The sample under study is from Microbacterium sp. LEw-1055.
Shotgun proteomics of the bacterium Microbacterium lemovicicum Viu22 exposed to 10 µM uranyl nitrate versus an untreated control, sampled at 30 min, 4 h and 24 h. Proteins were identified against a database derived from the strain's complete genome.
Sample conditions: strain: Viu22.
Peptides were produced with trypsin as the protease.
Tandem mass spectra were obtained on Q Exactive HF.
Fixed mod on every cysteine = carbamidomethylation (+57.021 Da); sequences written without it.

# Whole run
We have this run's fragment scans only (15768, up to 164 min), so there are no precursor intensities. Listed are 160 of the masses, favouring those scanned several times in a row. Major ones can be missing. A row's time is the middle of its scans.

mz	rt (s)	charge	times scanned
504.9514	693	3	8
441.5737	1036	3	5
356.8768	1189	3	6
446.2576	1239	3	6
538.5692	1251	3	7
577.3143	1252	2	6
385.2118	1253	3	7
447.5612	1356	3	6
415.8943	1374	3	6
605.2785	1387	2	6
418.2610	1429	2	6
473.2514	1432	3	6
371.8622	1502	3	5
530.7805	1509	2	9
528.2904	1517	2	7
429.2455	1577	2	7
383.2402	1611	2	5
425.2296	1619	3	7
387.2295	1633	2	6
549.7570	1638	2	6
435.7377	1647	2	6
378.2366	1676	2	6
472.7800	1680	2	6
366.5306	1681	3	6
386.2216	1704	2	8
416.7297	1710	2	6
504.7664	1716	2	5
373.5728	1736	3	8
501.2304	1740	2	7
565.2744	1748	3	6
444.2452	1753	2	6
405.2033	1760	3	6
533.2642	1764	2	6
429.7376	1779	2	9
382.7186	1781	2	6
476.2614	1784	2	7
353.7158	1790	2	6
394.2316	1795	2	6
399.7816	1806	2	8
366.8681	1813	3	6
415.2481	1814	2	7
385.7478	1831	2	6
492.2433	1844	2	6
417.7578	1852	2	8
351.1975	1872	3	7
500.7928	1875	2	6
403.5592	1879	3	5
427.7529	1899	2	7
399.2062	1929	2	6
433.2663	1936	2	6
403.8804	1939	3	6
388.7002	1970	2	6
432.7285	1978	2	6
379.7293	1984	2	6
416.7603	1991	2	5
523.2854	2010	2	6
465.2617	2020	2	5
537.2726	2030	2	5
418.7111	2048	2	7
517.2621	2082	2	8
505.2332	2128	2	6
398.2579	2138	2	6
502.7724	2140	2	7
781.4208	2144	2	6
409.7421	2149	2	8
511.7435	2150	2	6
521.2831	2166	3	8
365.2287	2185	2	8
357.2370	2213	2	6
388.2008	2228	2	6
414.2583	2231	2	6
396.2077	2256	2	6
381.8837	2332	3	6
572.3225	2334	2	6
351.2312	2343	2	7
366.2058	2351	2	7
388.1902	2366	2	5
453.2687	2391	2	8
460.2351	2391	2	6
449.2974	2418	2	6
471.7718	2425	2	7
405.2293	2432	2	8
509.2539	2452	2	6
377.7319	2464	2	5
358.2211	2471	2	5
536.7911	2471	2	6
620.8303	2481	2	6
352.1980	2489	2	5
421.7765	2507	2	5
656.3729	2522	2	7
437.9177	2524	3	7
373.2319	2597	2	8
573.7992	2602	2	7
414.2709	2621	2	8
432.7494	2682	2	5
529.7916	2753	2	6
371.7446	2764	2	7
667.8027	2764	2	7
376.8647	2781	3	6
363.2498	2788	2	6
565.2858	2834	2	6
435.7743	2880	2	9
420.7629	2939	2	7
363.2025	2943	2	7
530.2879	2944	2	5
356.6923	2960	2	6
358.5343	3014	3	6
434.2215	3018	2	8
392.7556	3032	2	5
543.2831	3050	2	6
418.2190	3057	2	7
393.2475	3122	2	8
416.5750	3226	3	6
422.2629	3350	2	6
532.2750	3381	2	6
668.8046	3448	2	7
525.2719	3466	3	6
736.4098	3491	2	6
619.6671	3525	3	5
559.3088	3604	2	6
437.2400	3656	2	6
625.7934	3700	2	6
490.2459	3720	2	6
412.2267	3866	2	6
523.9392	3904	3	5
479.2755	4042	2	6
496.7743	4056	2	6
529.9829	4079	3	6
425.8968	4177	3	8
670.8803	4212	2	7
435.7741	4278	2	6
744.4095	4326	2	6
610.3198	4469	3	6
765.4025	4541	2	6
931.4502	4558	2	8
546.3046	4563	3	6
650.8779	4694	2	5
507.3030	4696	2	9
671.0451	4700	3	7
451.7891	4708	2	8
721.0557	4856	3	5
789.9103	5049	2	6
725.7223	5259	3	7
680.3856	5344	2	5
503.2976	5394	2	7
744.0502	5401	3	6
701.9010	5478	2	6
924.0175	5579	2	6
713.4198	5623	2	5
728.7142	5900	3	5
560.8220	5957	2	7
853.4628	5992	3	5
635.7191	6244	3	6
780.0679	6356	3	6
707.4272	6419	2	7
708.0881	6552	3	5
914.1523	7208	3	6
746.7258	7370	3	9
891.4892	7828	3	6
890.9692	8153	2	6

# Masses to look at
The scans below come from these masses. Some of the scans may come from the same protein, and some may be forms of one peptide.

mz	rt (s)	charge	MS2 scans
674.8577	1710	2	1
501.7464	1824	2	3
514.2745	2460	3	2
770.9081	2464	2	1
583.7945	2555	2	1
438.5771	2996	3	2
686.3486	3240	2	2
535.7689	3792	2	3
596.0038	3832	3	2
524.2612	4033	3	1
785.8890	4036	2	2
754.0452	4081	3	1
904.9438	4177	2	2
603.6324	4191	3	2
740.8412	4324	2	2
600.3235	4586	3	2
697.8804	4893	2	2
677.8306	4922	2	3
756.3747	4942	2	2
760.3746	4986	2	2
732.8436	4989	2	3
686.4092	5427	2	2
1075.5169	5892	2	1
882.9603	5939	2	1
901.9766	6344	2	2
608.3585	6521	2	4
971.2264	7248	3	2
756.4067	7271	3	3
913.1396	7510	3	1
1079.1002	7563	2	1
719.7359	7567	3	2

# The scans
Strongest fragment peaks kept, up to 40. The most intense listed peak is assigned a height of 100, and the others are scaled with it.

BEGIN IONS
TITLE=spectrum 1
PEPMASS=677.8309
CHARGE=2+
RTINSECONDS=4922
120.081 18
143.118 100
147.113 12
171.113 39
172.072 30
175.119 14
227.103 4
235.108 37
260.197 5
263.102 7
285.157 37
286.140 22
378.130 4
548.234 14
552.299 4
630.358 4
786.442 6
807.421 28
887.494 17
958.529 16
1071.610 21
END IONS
Putative peptide: AVDFDPSAYEIK (confidence 99%)
Marked peaks: 147.11 (y1), 260.20 (y2), 552.30 (y4), 807.42 (y7), 171.11 (b2), 286.14 (b3), 548.23 (b5), 143.12 (a2), 235.11 (int(AY)), 263.10 (int(DF)), 378.13 (int(DFD)), 120.08 (imm. F)

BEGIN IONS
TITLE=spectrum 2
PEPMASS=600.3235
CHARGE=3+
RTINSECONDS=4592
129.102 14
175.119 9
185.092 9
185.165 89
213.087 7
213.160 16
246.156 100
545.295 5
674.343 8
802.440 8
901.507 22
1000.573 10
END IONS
Putative peptide: VIDPSTGEVVKEIADAR (confidence 99%)
Marked peaks: 175.12 (y1), 246.16 (y2), 545.30 (y5), 674.34 (y6), 802.44 (y7), 901.51 (y8), 1000.57 (y9), 213.16 (b2), 185.17 (a2), 185.09 (int(PS)), 213.09 (int(DP))

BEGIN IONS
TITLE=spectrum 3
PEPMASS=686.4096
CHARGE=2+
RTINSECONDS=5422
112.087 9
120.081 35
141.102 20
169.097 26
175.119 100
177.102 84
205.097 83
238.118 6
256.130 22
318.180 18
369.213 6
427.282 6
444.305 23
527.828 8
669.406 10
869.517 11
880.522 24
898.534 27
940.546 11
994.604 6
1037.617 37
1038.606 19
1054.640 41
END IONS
Putative peptide: GFLPASLIELRR (confidence 90%)
Source protein: Small ribosomal subunit protein bS1 (rpsA, A0A147FBD4, Microbacterium testaceum)
Marked peaks: 175.12 (y1), 444.31 (y3), 1054.64 (y9), 527.83 (y9²⁺), 205.10 (b2), 318.18 (b3), 427.28 (y3-NH3), 669.41 (y5-NH3), 869.52 (y7-NH3), 1037.62 (y9-NH3), 177.10 (a2), 141.10 (int(PA-CO)), 169.10 (int(PA)), 238.12 (int(PAS-H2O)), 256.13 (int(PAS)), 369.21 (int(LPAS)), 112.09 (imm. R-NH3), 120.08 (imm. F)

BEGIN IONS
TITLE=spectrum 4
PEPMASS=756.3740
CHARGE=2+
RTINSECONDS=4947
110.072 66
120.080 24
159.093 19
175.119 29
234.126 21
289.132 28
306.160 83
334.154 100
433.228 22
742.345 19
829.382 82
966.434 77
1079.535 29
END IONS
Putative peptide: WFVIHSYAGFER (confidence 99%)
Source protein: Transcription termination/antitermination protein NusG (nusG, A0A4Y3QNS8, Microbacterium testaceum)
Marked peaks: 175.12 (y1), 742.35 (y6), 829.38 (y7), 966.43 (y8), 1079.54 (y9), 334.15 (b2), 433.23 (b3), 306.16 (a2), 110.07 (imm. H), 120.08 (imm. F), 159.09 (imm. W)

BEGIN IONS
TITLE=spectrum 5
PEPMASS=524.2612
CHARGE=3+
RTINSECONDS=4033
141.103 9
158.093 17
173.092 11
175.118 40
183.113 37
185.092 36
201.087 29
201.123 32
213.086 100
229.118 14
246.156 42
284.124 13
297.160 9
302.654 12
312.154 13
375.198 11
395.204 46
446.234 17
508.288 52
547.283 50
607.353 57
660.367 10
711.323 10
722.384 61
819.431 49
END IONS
Putative peptide: APADAEGVAELTAEAR (confidence 99%)
Marked peaks: 175.12 (y1), 246.16 (y2), 375.20 (y3), 446.23 (y4), 547.28 (y5), 660.37 (y6), 395.20 (y7²⁺), 711.32 (b8), 158.09 (y1-NH3), 141.10 (a2), 284.12 (int(PAD))

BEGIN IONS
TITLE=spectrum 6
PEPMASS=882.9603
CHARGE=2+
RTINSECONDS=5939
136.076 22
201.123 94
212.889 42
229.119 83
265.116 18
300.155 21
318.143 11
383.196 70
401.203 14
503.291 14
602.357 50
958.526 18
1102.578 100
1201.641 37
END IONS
Putative peptide: DIATYVGSGALDVGITGR (confidence 75%); DIATYVGSGAIDVGITGR (confidence 10%)
Source protein: ATP phosphoribosyltransferase (hisG, A0AAJ5VED9, Microbacterium maritypicum)
Marked peaks (best match): 503.29 (y5), 602.36 (y6), 958.53 (y10), 1102.58 (y12), 1201.64 (y13), 229.12 (b2), 300.16 (b3), 401.20 (b4), 383.20 (b4-H2O), 201.12 (a2), 265.12 (int(TY)), 136.08 (imm. Y)

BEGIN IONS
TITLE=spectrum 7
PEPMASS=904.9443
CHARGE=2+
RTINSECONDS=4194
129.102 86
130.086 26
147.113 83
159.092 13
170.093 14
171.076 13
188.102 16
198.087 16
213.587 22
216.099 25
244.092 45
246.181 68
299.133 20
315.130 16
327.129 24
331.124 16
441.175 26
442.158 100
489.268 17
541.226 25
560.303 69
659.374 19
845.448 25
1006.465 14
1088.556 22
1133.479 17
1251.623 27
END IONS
Putative peptide: QSGADVYDKWVANEVK (confidence 99%)
Source protein: Alpha-glucoside ABC transporter substrate-binding protein (aglE, A0A4Y3QSK2, Microbacterium testaceum)
Marked peaks: 147.11 (y1), 246.18 (y2), 489.27 (y4), 560.30 (y5), 659.37 (y6), 845.45 (y7), 1088.56 (y9), 1251.62 (y10), 216.10 (b2), 129.10 (y1-H2O), 130.09 (y1-NH3), 198.09 (b2-H2O), 327.13 (b4-NH3), 441.18 (b5-H2O), 442.16 (b5-NH3), 541.23 (b6-NH3), 1133.48 (b10-NH3), 188.10 (a2), 244.09 (int(NE)), 315.13 (int(ANE)), 331.12 (int(SGAD)), 159.09 (imm. W)

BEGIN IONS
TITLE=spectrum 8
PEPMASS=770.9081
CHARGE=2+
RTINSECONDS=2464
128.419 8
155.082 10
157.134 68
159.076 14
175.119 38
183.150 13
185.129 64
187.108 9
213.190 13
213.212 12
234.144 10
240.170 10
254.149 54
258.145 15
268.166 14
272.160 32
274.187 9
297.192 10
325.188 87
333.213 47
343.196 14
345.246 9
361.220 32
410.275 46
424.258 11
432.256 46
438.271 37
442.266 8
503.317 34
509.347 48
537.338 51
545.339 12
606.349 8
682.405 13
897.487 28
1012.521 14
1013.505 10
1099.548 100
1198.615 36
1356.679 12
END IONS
Putative peptide: ALSAVSDQSHIASVR (confidence 99%)
Marked peaks: 175.12 (y1), 274.19 (y2), 361.22 (y3), 432.26 (y4), 545.34 (y5), 682.41 (y6), 897.49 (y8), 1012.52 (y9), 1099.55 (y10), 1198.62 (y11), 1356.68 (y13), 185.13 (b2), 272.16 (b3), 343.20 (b4), 442.27 (b5), 254.15 (b3-H2O), 325.19 (b4-H2O), 424.26 (b5-H2O), 157.13 (a2), 159.08 (int(SA)), 187.11 (int(VS)), 258.15 (int(SAV))

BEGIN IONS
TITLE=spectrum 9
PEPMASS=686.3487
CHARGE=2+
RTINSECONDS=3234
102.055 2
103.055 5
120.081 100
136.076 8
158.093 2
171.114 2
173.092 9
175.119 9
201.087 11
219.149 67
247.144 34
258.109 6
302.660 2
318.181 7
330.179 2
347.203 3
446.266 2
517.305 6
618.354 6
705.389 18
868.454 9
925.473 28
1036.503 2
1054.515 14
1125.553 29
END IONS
Putative peptide: FVAEGYSTAVTAR (confidence 99%)
Marked peaks: 175.12 (y1), 347.20 (y3), 517.31 (y5), 618.35 (y6), 705.39 (y7), 868.45 (y8), 925.47 (y9), 1054.52 (y10), 1125.55 (y11), 247.14 (b2), 318.18 (b3), 158.09 (y1-NH3), 330.18 (y3-NH3), 1036.50 (y10-H2O), 219.15 (a2), 171.11 (int(VA)), 173.09 (int(TA)), 201.09 (int(AE)), 258.11 (int(AEG)), 102.06 (imm. E), 120.08 (imm. F), 136.08 (imm. Y)

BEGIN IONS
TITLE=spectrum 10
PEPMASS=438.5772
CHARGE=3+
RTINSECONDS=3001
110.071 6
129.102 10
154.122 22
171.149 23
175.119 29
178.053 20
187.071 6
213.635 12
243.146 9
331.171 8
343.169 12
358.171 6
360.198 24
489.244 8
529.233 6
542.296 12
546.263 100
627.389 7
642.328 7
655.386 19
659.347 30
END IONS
Putative peptide: KNDLAILGENAR (confidence 99%)
Marked peaks: 175.12 (y1), 360.20 (y3), 489.24 (y4), 546.26 (y5), 659.35 (y6), 243.15 (b2), 358.17 (b3), 542.30 (b5), 655.39 (b6), 343.17 (y3-NH3), 529.23 (y5-NH3), 642.33 (y6-NH3), 187.07 (int(GE))

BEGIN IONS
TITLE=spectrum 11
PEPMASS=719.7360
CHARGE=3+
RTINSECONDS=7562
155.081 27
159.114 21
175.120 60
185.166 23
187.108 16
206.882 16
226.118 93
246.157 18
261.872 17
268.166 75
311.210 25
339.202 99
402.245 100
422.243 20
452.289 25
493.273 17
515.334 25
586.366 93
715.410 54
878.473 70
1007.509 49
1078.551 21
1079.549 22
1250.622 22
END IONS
Putative peptide: VSVIGLPGALTAAEYEALGVAR (confidence 99%)
Marked peaks: 175.12 (y1), 246.16 (y2), 402.25 (y4), 515.33 (y5), 586.37 (y6), 715.41 (y7), 878.47 (y8), 1007.51 (y9), 1078.55 (y10), 1250.62 (y12), 187.11 (b2), 268.17 (b3-H2O), 159.11 (a2), 155.08 (int(PG)), 226.12 (int(PGA)), 339.20 (int(LPGA)), 1079.55 (y10 M+1)

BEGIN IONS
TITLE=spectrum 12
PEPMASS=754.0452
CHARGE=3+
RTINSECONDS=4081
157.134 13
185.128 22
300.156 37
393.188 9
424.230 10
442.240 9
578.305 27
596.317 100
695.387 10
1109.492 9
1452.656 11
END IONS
Putative peptide: LADVADSHGGSVIDDIVPGHTGK (confidence 90%)
Marked peaks: 442.24 (y4), 596.32 (y6), 695.39 (y7), 185.13 (b2), 300.16 (b3), 1452.66 (b15), 424.23 (y4-H2O), 578.31 (y6-H2O), 157.13 (a2), 393.19 (int(PGHT))

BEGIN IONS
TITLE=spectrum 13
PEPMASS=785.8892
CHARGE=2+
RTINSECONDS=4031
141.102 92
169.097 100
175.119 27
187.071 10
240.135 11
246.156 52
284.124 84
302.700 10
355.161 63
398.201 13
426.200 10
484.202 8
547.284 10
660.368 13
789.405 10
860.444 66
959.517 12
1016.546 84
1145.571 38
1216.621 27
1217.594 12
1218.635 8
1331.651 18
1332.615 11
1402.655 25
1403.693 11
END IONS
Same neutral mass as scan 5, in a different charge state and at about the same time. Recurring here: scan 5's y1, y2, y5 and y6.
Putative peptide: APADAEGVAELTAEAR (confidence 99%)
Marked peaks: 175.12 (y1), 246.16 (y2), 547.28 (y5), 660.37 (y6), 789.41 (y7), 860.44 (y8), 959.52 (y9), 1016.55 (y10), 1145.57 (y11), 1216.62 (y12), 1331.65 (y13), 169.10 (b2), 240.14 (b3), 355.16 (b4), 426.20 (b5), 141.10 (a2), 398.20 (a5), 187.07 (int(AD)), 284.12 (int(PAD)), 484.20 (int(PADAE))

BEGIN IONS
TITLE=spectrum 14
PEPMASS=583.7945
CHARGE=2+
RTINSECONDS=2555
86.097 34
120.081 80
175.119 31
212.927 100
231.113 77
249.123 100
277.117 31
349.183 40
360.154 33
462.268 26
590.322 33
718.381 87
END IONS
Putative peptide: EFTAQQLSSR (confidence 99%)
Marked peaks: 175.12 (y1), 349.18 (y3), 462.27 (y4), 590.32 (y5), 718.38 (y6), 277.12 (b2), 360.15 (b3-H2O), 249.12 (a2), 86.10 (imm. L/I), 120.08 (imm. F)

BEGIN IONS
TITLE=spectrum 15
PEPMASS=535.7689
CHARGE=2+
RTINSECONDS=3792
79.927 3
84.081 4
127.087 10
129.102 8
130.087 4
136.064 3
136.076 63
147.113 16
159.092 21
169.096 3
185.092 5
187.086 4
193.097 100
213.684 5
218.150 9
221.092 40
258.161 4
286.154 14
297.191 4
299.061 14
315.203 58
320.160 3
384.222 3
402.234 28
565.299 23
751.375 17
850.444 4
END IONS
Putative peptide: GYVWYSPAK (confidence 99%)
Source protein: Alpha-glucoside ABC transporter substrate-binding protein (aglE, A0A4Y3QSK2, Microbacterium testaceum)
Marked peaks: 147.11 (y1), 218.15 (y2), 315.20 (y3), 402.23 (y4), 565.30 (y5), 751.38 (y6), 850.44 (y7), 221.09 (b2), 320.16 (b3), 129.10 (y1-H2O), 130.09 (y1-NH3), 297.19 (y3-H2O), 384.22 (y4-H2O), 193.10 (a2), 169.10 (int(PA)), 185.09 (int(SP)), 258.16 (int(VW-CO)), 286.15 (int(VW)), 84.08 (imm. K-NH3), 136.08 (imm. Y), 159.09 (imm. W)

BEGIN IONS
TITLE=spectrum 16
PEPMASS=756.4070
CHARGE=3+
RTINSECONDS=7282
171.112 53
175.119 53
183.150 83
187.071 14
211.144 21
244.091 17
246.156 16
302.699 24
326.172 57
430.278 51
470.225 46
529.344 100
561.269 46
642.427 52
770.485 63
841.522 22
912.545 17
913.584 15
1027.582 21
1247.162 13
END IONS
Putative peptide: AVENFPISGDPLDAAQIVALAR (confidence 99%)
Marked peaks: 175.12 (y1), 246.16 (y2), 430.28 (y4), 529.34 (y5), 642.43 (y6), 770.49 (y7), 841.52 (y8), 1027.58 (y10), 171.11 (b2), 561.27 (b5), 183.15 (int(PI-CO)), 187.07 (int(DA)), 211.14 (int(PI)), 244.09 (int(EN)), 326.17 (int(DPL)), 470.23 (int(PISGD))

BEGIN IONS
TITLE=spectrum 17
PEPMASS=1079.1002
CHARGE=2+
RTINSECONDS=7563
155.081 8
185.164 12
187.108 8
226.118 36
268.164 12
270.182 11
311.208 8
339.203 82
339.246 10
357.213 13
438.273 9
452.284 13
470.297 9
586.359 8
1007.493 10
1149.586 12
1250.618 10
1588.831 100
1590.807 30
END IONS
Same neutral mass as scan 11, at another charge and at about the same time. The peaks in common include that scan's b2, y6 and y12.
Putative peptide: VSVIGLPGALTAAEYEALGVAR (confidence 60%)
Marked peaks: 586.36 (y6), 1149.59 (y11), 1250.62 (y12), 1588.83 (y16), 187.11 (b2), 268.16 (b3-H2O), 438.27 (b5-H2O), 226.12 (int(PGA)), 270.18 (int(VIG)), 339.20 (int(LPGA)), 357.21 (int(SVIG))

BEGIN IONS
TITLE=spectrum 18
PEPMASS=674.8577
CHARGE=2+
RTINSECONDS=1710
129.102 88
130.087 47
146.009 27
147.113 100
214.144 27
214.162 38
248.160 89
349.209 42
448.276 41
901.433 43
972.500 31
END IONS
Putative peptide: SGADRDSLVVTTK (confidence 90%)
Marked peaks: 147.11 (y1), 248.16 (y2), 349.21 (y3), 448.28 (y4), 901.43 (b9), 129.10 (y1-H2O), 130.09 (y1-NH3)

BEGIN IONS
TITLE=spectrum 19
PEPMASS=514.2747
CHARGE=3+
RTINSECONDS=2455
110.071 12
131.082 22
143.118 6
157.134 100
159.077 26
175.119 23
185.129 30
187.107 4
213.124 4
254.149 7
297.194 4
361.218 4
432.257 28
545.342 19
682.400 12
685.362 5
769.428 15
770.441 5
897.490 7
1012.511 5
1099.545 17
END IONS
Same neutral mass as scan 8, at another charge and at about the same time. Recurring here: scan 8's y1, y3, y4, y5, y6, y8, y9 and y10.
Putative peptide: ALSAVSDQSHIASVR (confidence 99%)
Marked peaks: 175.12 (y1), 361.22 (y3), 432.26 (y4), 545.34 (y5), 682.40 (y6), 769.43 (y7), 897.49 (y8), 1012.51 (y9), 1099.55 (y10), 185.13 (b2), 254.15 (b3-H2O), 157.13 (a2), 131.08 (int(SA-CO)), 159.08 (int(SA)), 187.11 (int(VS)), 110.07 (imm. H)

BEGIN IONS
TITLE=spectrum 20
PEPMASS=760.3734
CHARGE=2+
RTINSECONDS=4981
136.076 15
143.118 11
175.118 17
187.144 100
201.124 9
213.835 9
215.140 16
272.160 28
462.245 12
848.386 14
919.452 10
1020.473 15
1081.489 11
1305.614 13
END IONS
Putative peptide: TLGLDTAGDVDWTR (confidence 90%)
Marked peaks: 175.12 (y1), 462.25 (y3), 848.39 (y7), 1020.47 (y9), 1305.61 (y12), 215.14 (b2), 272.16 (b3), 187.14 (a2)

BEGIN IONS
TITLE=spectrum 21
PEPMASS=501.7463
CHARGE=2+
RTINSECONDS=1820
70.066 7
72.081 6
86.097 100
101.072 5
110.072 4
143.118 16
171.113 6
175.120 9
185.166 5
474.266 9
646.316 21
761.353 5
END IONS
Putative peptide: AGLDGDAVER (confidence 90%)
Marked peaks: 175.12 (y1), 474.27 (y4), 646.32 (y6), 761.35 (y7), 101.07 (a2), 143.12 (int(GL-CO)), 171.11 (int(GL)), 72.08 (imm. V), 86.10 (imm. L/I)

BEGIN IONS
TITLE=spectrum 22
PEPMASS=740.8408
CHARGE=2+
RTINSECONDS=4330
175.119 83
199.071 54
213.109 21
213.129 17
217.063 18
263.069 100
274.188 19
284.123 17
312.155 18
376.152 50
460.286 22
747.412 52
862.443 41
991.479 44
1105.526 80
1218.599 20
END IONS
Putative peptide: M(+15.99)DLNEDTWSVVR (confidence 99%)
Source protein: Transcription termination/antitermination protein NusG (nusG, A0A4Y3QNS8, Microbacterium testaceum)
Marked peaks: 175.12 (y1), 274.19 (y2), 460.29 (y4), 747.41 (y6), 862.44 (y7), 991.48 (y8), 1105.53 (y9), 1218.60 (y10), 263.07 (b2), 376.15 (b3), 199.07 (b2-CH4SO), 312.16 (b3-CH4SO)

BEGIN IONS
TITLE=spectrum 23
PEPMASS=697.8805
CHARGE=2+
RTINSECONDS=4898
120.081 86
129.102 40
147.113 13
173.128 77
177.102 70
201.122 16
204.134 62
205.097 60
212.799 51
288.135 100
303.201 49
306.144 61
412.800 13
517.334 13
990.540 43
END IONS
Putative peptide: GFTVTDSGITIVGK (confidence 98%)
Marked peaks: 147.11 (y1), 204.13 (y2), 303.20 (y3), 517.33 (y5), 990.54 (y10), 205.10 (b2), 306.14 (b3), 129.10 (y1-H2O), 288.14 (b3-H2O), 177.10 (a2), 173.13 (int(TV-CO)), 201.12 (int(TV)), 120.08 (imm. F)

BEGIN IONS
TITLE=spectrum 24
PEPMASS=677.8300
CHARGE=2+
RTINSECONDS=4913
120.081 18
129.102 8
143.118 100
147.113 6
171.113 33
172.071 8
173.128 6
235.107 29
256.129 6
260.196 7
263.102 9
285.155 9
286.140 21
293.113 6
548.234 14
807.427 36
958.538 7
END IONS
Same precursor as scan 1 and at about the same time. The peaks in common include that scan's b2, b3, b5, y1, y2 and y7.
Putative peptide: AVDFDPSAYEIK (confidence 90%)
Marked peaks: 147.11 (y1), 260.20 (y2), 807.43 (y7), 171.11 (b2), 286.14 (b3), 548.23 (b5), 129.10 (y1-H2O), 143.12 (a2), 235.11 (int(AY)), 256.13 (int(PSA)), 263.10 (int(DF)), 293.11 (int(YE)), 120.08 (imm. F)

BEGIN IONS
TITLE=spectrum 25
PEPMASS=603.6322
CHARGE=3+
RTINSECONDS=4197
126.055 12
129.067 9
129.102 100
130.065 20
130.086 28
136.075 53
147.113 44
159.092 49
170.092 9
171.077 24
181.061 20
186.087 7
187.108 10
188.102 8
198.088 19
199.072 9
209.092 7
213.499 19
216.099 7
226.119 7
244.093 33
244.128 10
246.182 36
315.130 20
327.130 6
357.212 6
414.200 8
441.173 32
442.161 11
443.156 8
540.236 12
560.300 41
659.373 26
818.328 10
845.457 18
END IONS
Same neutral mass as scan 7, at another charge and at about the same time. The peaks in common include that scan's b2, y1, y2, y5, y6 and y7.
Putative peptide: QSGADVYDKWVANEVK (confidence 90%)
Source protein: Alpha-glucoside ABC transporter substrate-binding protein (aglE, A0A4Y3QSK2, Microbacterium testaceum)
Marked peaks: 147.11 (y1), 246.18 (y2), 560.30 (y5), 659.37 (y6), 845.46 (y7), 216.10 (b2), 129.10 (y1-H2O), 130.09 (y1-NH3), 357.21 (y3-H2O), 198.09 (b2-H2O), 199.07 (b2-NH3), 327.13 (b4-NH3), 441.17 (b5-H2O), 442.16 (b5-NH3), 540.24 (b6-H2O), 818.33 (b8-H2O), 188.10 (a2), 129.07 (int(GA)), 186.09 (int(AN)), 244.09 (int(NE)), 244.13 (int(DK)), 315.13 (int(ANE)), 414.20 (int(VANE)), 136.08 (imm. Y), 159.09 (imm. W)

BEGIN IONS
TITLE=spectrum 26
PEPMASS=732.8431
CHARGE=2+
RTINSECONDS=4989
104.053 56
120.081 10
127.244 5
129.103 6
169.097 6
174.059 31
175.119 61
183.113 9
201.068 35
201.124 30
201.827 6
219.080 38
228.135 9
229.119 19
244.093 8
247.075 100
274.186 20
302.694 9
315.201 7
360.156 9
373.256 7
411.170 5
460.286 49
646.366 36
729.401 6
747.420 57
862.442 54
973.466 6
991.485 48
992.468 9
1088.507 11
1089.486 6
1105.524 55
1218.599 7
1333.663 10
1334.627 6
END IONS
Relative to scan 22, the neutral mass is about 16.00 Da lighter. Recurring here: that scan's y1, y2, y4, y6, y7, y8, y9 and y10. Shifted by that mass: scan 22's b2 to 247.08, b3 to 360.16.
Putative peptide: MDLNEDTWSVVR (confidence 99%)
Source protein: Transcription termination/antitermination protein NusG (nusG, A0A4Y3QNS8, Microbacterium testaceum)
Marked peaks: 175.12 (y1), 274.19 (y2), 373.26 (y3), 460.29 (y4), 646.37 (y5), 747.42 (y6), 862.44 (y7), 991.49 (y8), 1105.52 (y9), 1218.60 (y10), 247.08 (b2), 360.16 (b3), 729.40 (y6-H2O), 973.47 (y8-H2O), 1088.51 (y9-NH3), 219.08 (a2), 201.12 (int(DL-CO)), 228.14 (int(LN)), 229.12 (int(DL)), 244.09 (int(NE)), 104.05 (imm. M)

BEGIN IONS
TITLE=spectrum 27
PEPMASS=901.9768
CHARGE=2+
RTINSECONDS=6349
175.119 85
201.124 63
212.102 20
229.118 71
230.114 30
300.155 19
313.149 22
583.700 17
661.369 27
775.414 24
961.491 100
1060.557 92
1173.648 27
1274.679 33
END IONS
Putative peptide: VEATGATLVWNPEFLR (confidence 99%)
Marked peaks: 175.12 (y1), 661.37 (y5), 775.41 (y6), 961.49 (y7), 1060.56 (y8), 1173.65 (y9), 1274.68 (y10), 229.12 (b2), 300.16 (b3), 201.12 (a2), 212.10 (int(NP)), 230.11 (int(ATG))

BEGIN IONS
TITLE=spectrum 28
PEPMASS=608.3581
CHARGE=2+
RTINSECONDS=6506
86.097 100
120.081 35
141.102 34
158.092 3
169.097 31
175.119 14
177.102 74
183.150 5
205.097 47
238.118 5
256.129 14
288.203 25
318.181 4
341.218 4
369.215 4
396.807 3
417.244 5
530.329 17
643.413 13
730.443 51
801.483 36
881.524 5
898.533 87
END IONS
Against scan 3, this peptide measures about 156.10 Da lighter. The peaks in common include that scan's b2, b3 and y1. Moved by the same mass: that scan's y3 to 288.20 (y2 here), y9 to 898.53 (y8 here).
Putative peptide: GFLPASLIELR (confidence 99%)
Source protein: Small ribosomal subunit protein bS1 (rpsA, A0A147FBD4, Microbacterium testaceum)
Marked peaks: 175.12 (y1), 288.20 (y2), 417.24 (y3), 530.33 (y4), 643.41 (y5), 730.44 (y6), 801.48 (y7), 898.53 (y8), 205.10 (b2), 318.18 (b3), 158.09 (y1-NH3), 177.10 (a2), 141.10 (int(PA-CO)), 169.10 (int(PA)), 238.12 (int(PAS-H2O)), 256.13 (int(PAS)), 369.22 (int(LPAS)), 86.10 (imm. L/I), 120.08 (imm. F)

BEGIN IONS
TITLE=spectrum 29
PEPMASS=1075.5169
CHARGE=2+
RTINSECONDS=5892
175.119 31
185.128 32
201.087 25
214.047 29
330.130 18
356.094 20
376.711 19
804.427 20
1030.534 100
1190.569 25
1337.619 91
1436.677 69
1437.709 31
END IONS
Putative peptide: LAAEDDVVFCPECGSILVR (confidence 90%)
Marked peaks: 175.12 (y1), 804.43 (y7), 1030.53 (y9), 1190.57 (y10), 1337.62 (y11), 1436.68 (y12), 185.13 (b2), 201.09 (int(AE)), 330.13 (int(DDV))

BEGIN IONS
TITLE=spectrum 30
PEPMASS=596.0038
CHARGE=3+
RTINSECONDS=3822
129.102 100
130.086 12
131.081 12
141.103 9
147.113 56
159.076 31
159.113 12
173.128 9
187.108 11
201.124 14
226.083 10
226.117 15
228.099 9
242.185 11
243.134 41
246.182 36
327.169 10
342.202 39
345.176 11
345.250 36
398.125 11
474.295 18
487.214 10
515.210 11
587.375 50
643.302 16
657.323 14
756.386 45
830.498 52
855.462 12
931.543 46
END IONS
Putative peptide: IKENDGVVTGSVIEVVK (confidence 99%)
Source protein: Small ribosomal subunit protein bS1 (rpsA, A0A147FBD4, Microbacterium testaceum)
Marked peaks: 147.11 (y1), 246.18 (y2), 345.25 (y3), 173.13 (y3²⁺), 474.30 (y4), 587.38 (y5), 830.50 (y8), 931.54 (y9), 242.19 (b2), 657.32 (b6), 756.39 (b7), 855.46 (b8), 129.10 (y1-H2O), 130.09 (y1-NH3), 131.08 (int(TG-CO)), 159.08 (int(TG)), 159.11 (int(SV-CO)), 187.11 (int(SV)), 201.12 (int(VT)), 243.13 (int(IE)), 342.20 (int(VIE)), 345.18 (int(VTGS)), 487.21 (int(KEND))

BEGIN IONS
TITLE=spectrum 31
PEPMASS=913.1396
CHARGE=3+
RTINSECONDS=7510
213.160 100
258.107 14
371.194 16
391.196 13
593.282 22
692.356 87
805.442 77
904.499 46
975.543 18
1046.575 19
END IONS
Putative peptide: LVAADLISQAEHDEQAAAVLVTTSER (confidence 90%)
Marked peaks: 391.20 (y3), 593.28 (y5), 692.36 (y6), 805.44 (y7), 904.50 (y8), 975.54 (y9), 1046.58 (y10), 213.16 (b2), 258.11 (int(EQ)), 371.19 (int(AADL))

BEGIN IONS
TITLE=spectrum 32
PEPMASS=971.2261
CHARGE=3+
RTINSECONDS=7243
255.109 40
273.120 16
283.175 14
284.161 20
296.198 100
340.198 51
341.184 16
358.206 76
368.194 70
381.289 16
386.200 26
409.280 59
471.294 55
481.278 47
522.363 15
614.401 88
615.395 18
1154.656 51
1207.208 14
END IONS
Putative peptide: GGTGILPVVLLPVSPELDTRPADLQVVR (confidence 60%)
Marked peaks: 614.40 (y5), 1154.66 (y10), 1207.21 (y22²⁺), 273.12 (b4), 386.20 (b5), 255.11 (b4-H2O), 368.19 (b5-H2O), 481.28 (b6-H2O), 358.21 (a5), 284.16 (int(PVS)), 296.20 (int(PVV)), 409.28 (int(LPVV)), 522.36 (int(PVVLL))

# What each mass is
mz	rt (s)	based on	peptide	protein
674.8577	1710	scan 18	SGADRDSLVVTTK	-
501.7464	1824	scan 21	AGLDGDAVER	-
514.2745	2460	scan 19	ALSAVSDQSHIASVR	-
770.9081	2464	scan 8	ALSAVSDQSHIASVR	-
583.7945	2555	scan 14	EFTAQQLSSR	-
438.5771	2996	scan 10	KNDLAILGENAR	-
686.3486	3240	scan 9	FVAEGYSTAVTAR	-
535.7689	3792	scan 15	GYVWYSPAK	aglE
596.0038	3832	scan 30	IKENDGVVTGSVIEVVK	rpsA
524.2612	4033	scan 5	APADAEGVAELTAEAR	-
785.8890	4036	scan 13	APADAEGVAELTAEAR	-
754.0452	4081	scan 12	LADVADSHGGSVIDDIVPGHTGK	-
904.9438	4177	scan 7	QSGADVYDKWVANEVK	aglE
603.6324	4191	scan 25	QSGADVYDKWVANEVK	aglE
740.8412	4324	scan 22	M(+15.99)DLNEDTWSVVR	nusG
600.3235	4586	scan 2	VIDPSTGEVVKEIADAR	-
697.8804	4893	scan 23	GFTVTDSGITIVGK	-
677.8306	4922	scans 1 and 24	AVDFDPSAYEIK	-
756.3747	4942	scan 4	WFVIHSYAGFER	nusG
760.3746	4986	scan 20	TLGLDTAGDVDWTR	-
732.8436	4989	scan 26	MDLNEDTWSVVR	nusG
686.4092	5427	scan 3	GFLPASLIELRR	rpsA
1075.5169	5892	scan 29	LAAEDDVVFCPECGSILVR	-
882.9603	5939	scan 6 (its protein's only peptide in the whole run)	DIATYVGSGALDVGITGR (I or L uncertain)	hisG (rests on one peptide)
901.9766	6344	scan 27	VEATGATLVWNPEFLR	-
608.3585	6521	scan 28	GFLPASLIELR	rpsA
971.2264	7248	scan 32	GGTGILPVVLLPVSPELDTRPADLQVVR (uncertain)	-
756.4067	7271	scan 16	AVENFPISGDPLDAAQIVALAR	-
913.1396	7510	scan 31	LVAADLISQAEHDEQAAAVLVTTSER	-
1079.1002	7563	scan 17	VSVIGLPGALTAAEYEALGVAR (uncertain)	-
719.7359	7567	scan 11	VSVIGLPGALTAAEYEALGVAR	-

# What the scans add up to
- Scans 3, 28 and 30: 3 peptides of Small ribosomal subunit protein bS1 (rpsA, A0A147FBD4, Microbacterium testaceum). These scans cover residues 121-137 and 148-159 of its 484 residues.
- Scans 4, 22 and 26: 2 peptides of Transcription termination/antitermination protein NusG (nusG, A0A4Y3QNS8, Microbacterium testaceum). These scans cover residues 181-192 and 245-256 of its 370 residues.
- Scans 7, 15 and 25: 2 peptides of Alpha-glucoside ABC transporter substrate-binding protein (aglE, A0A4Y3QSK2, Microbacterium testaceum). These scans cover residues 154-162 and 218-233 of its 442 residues.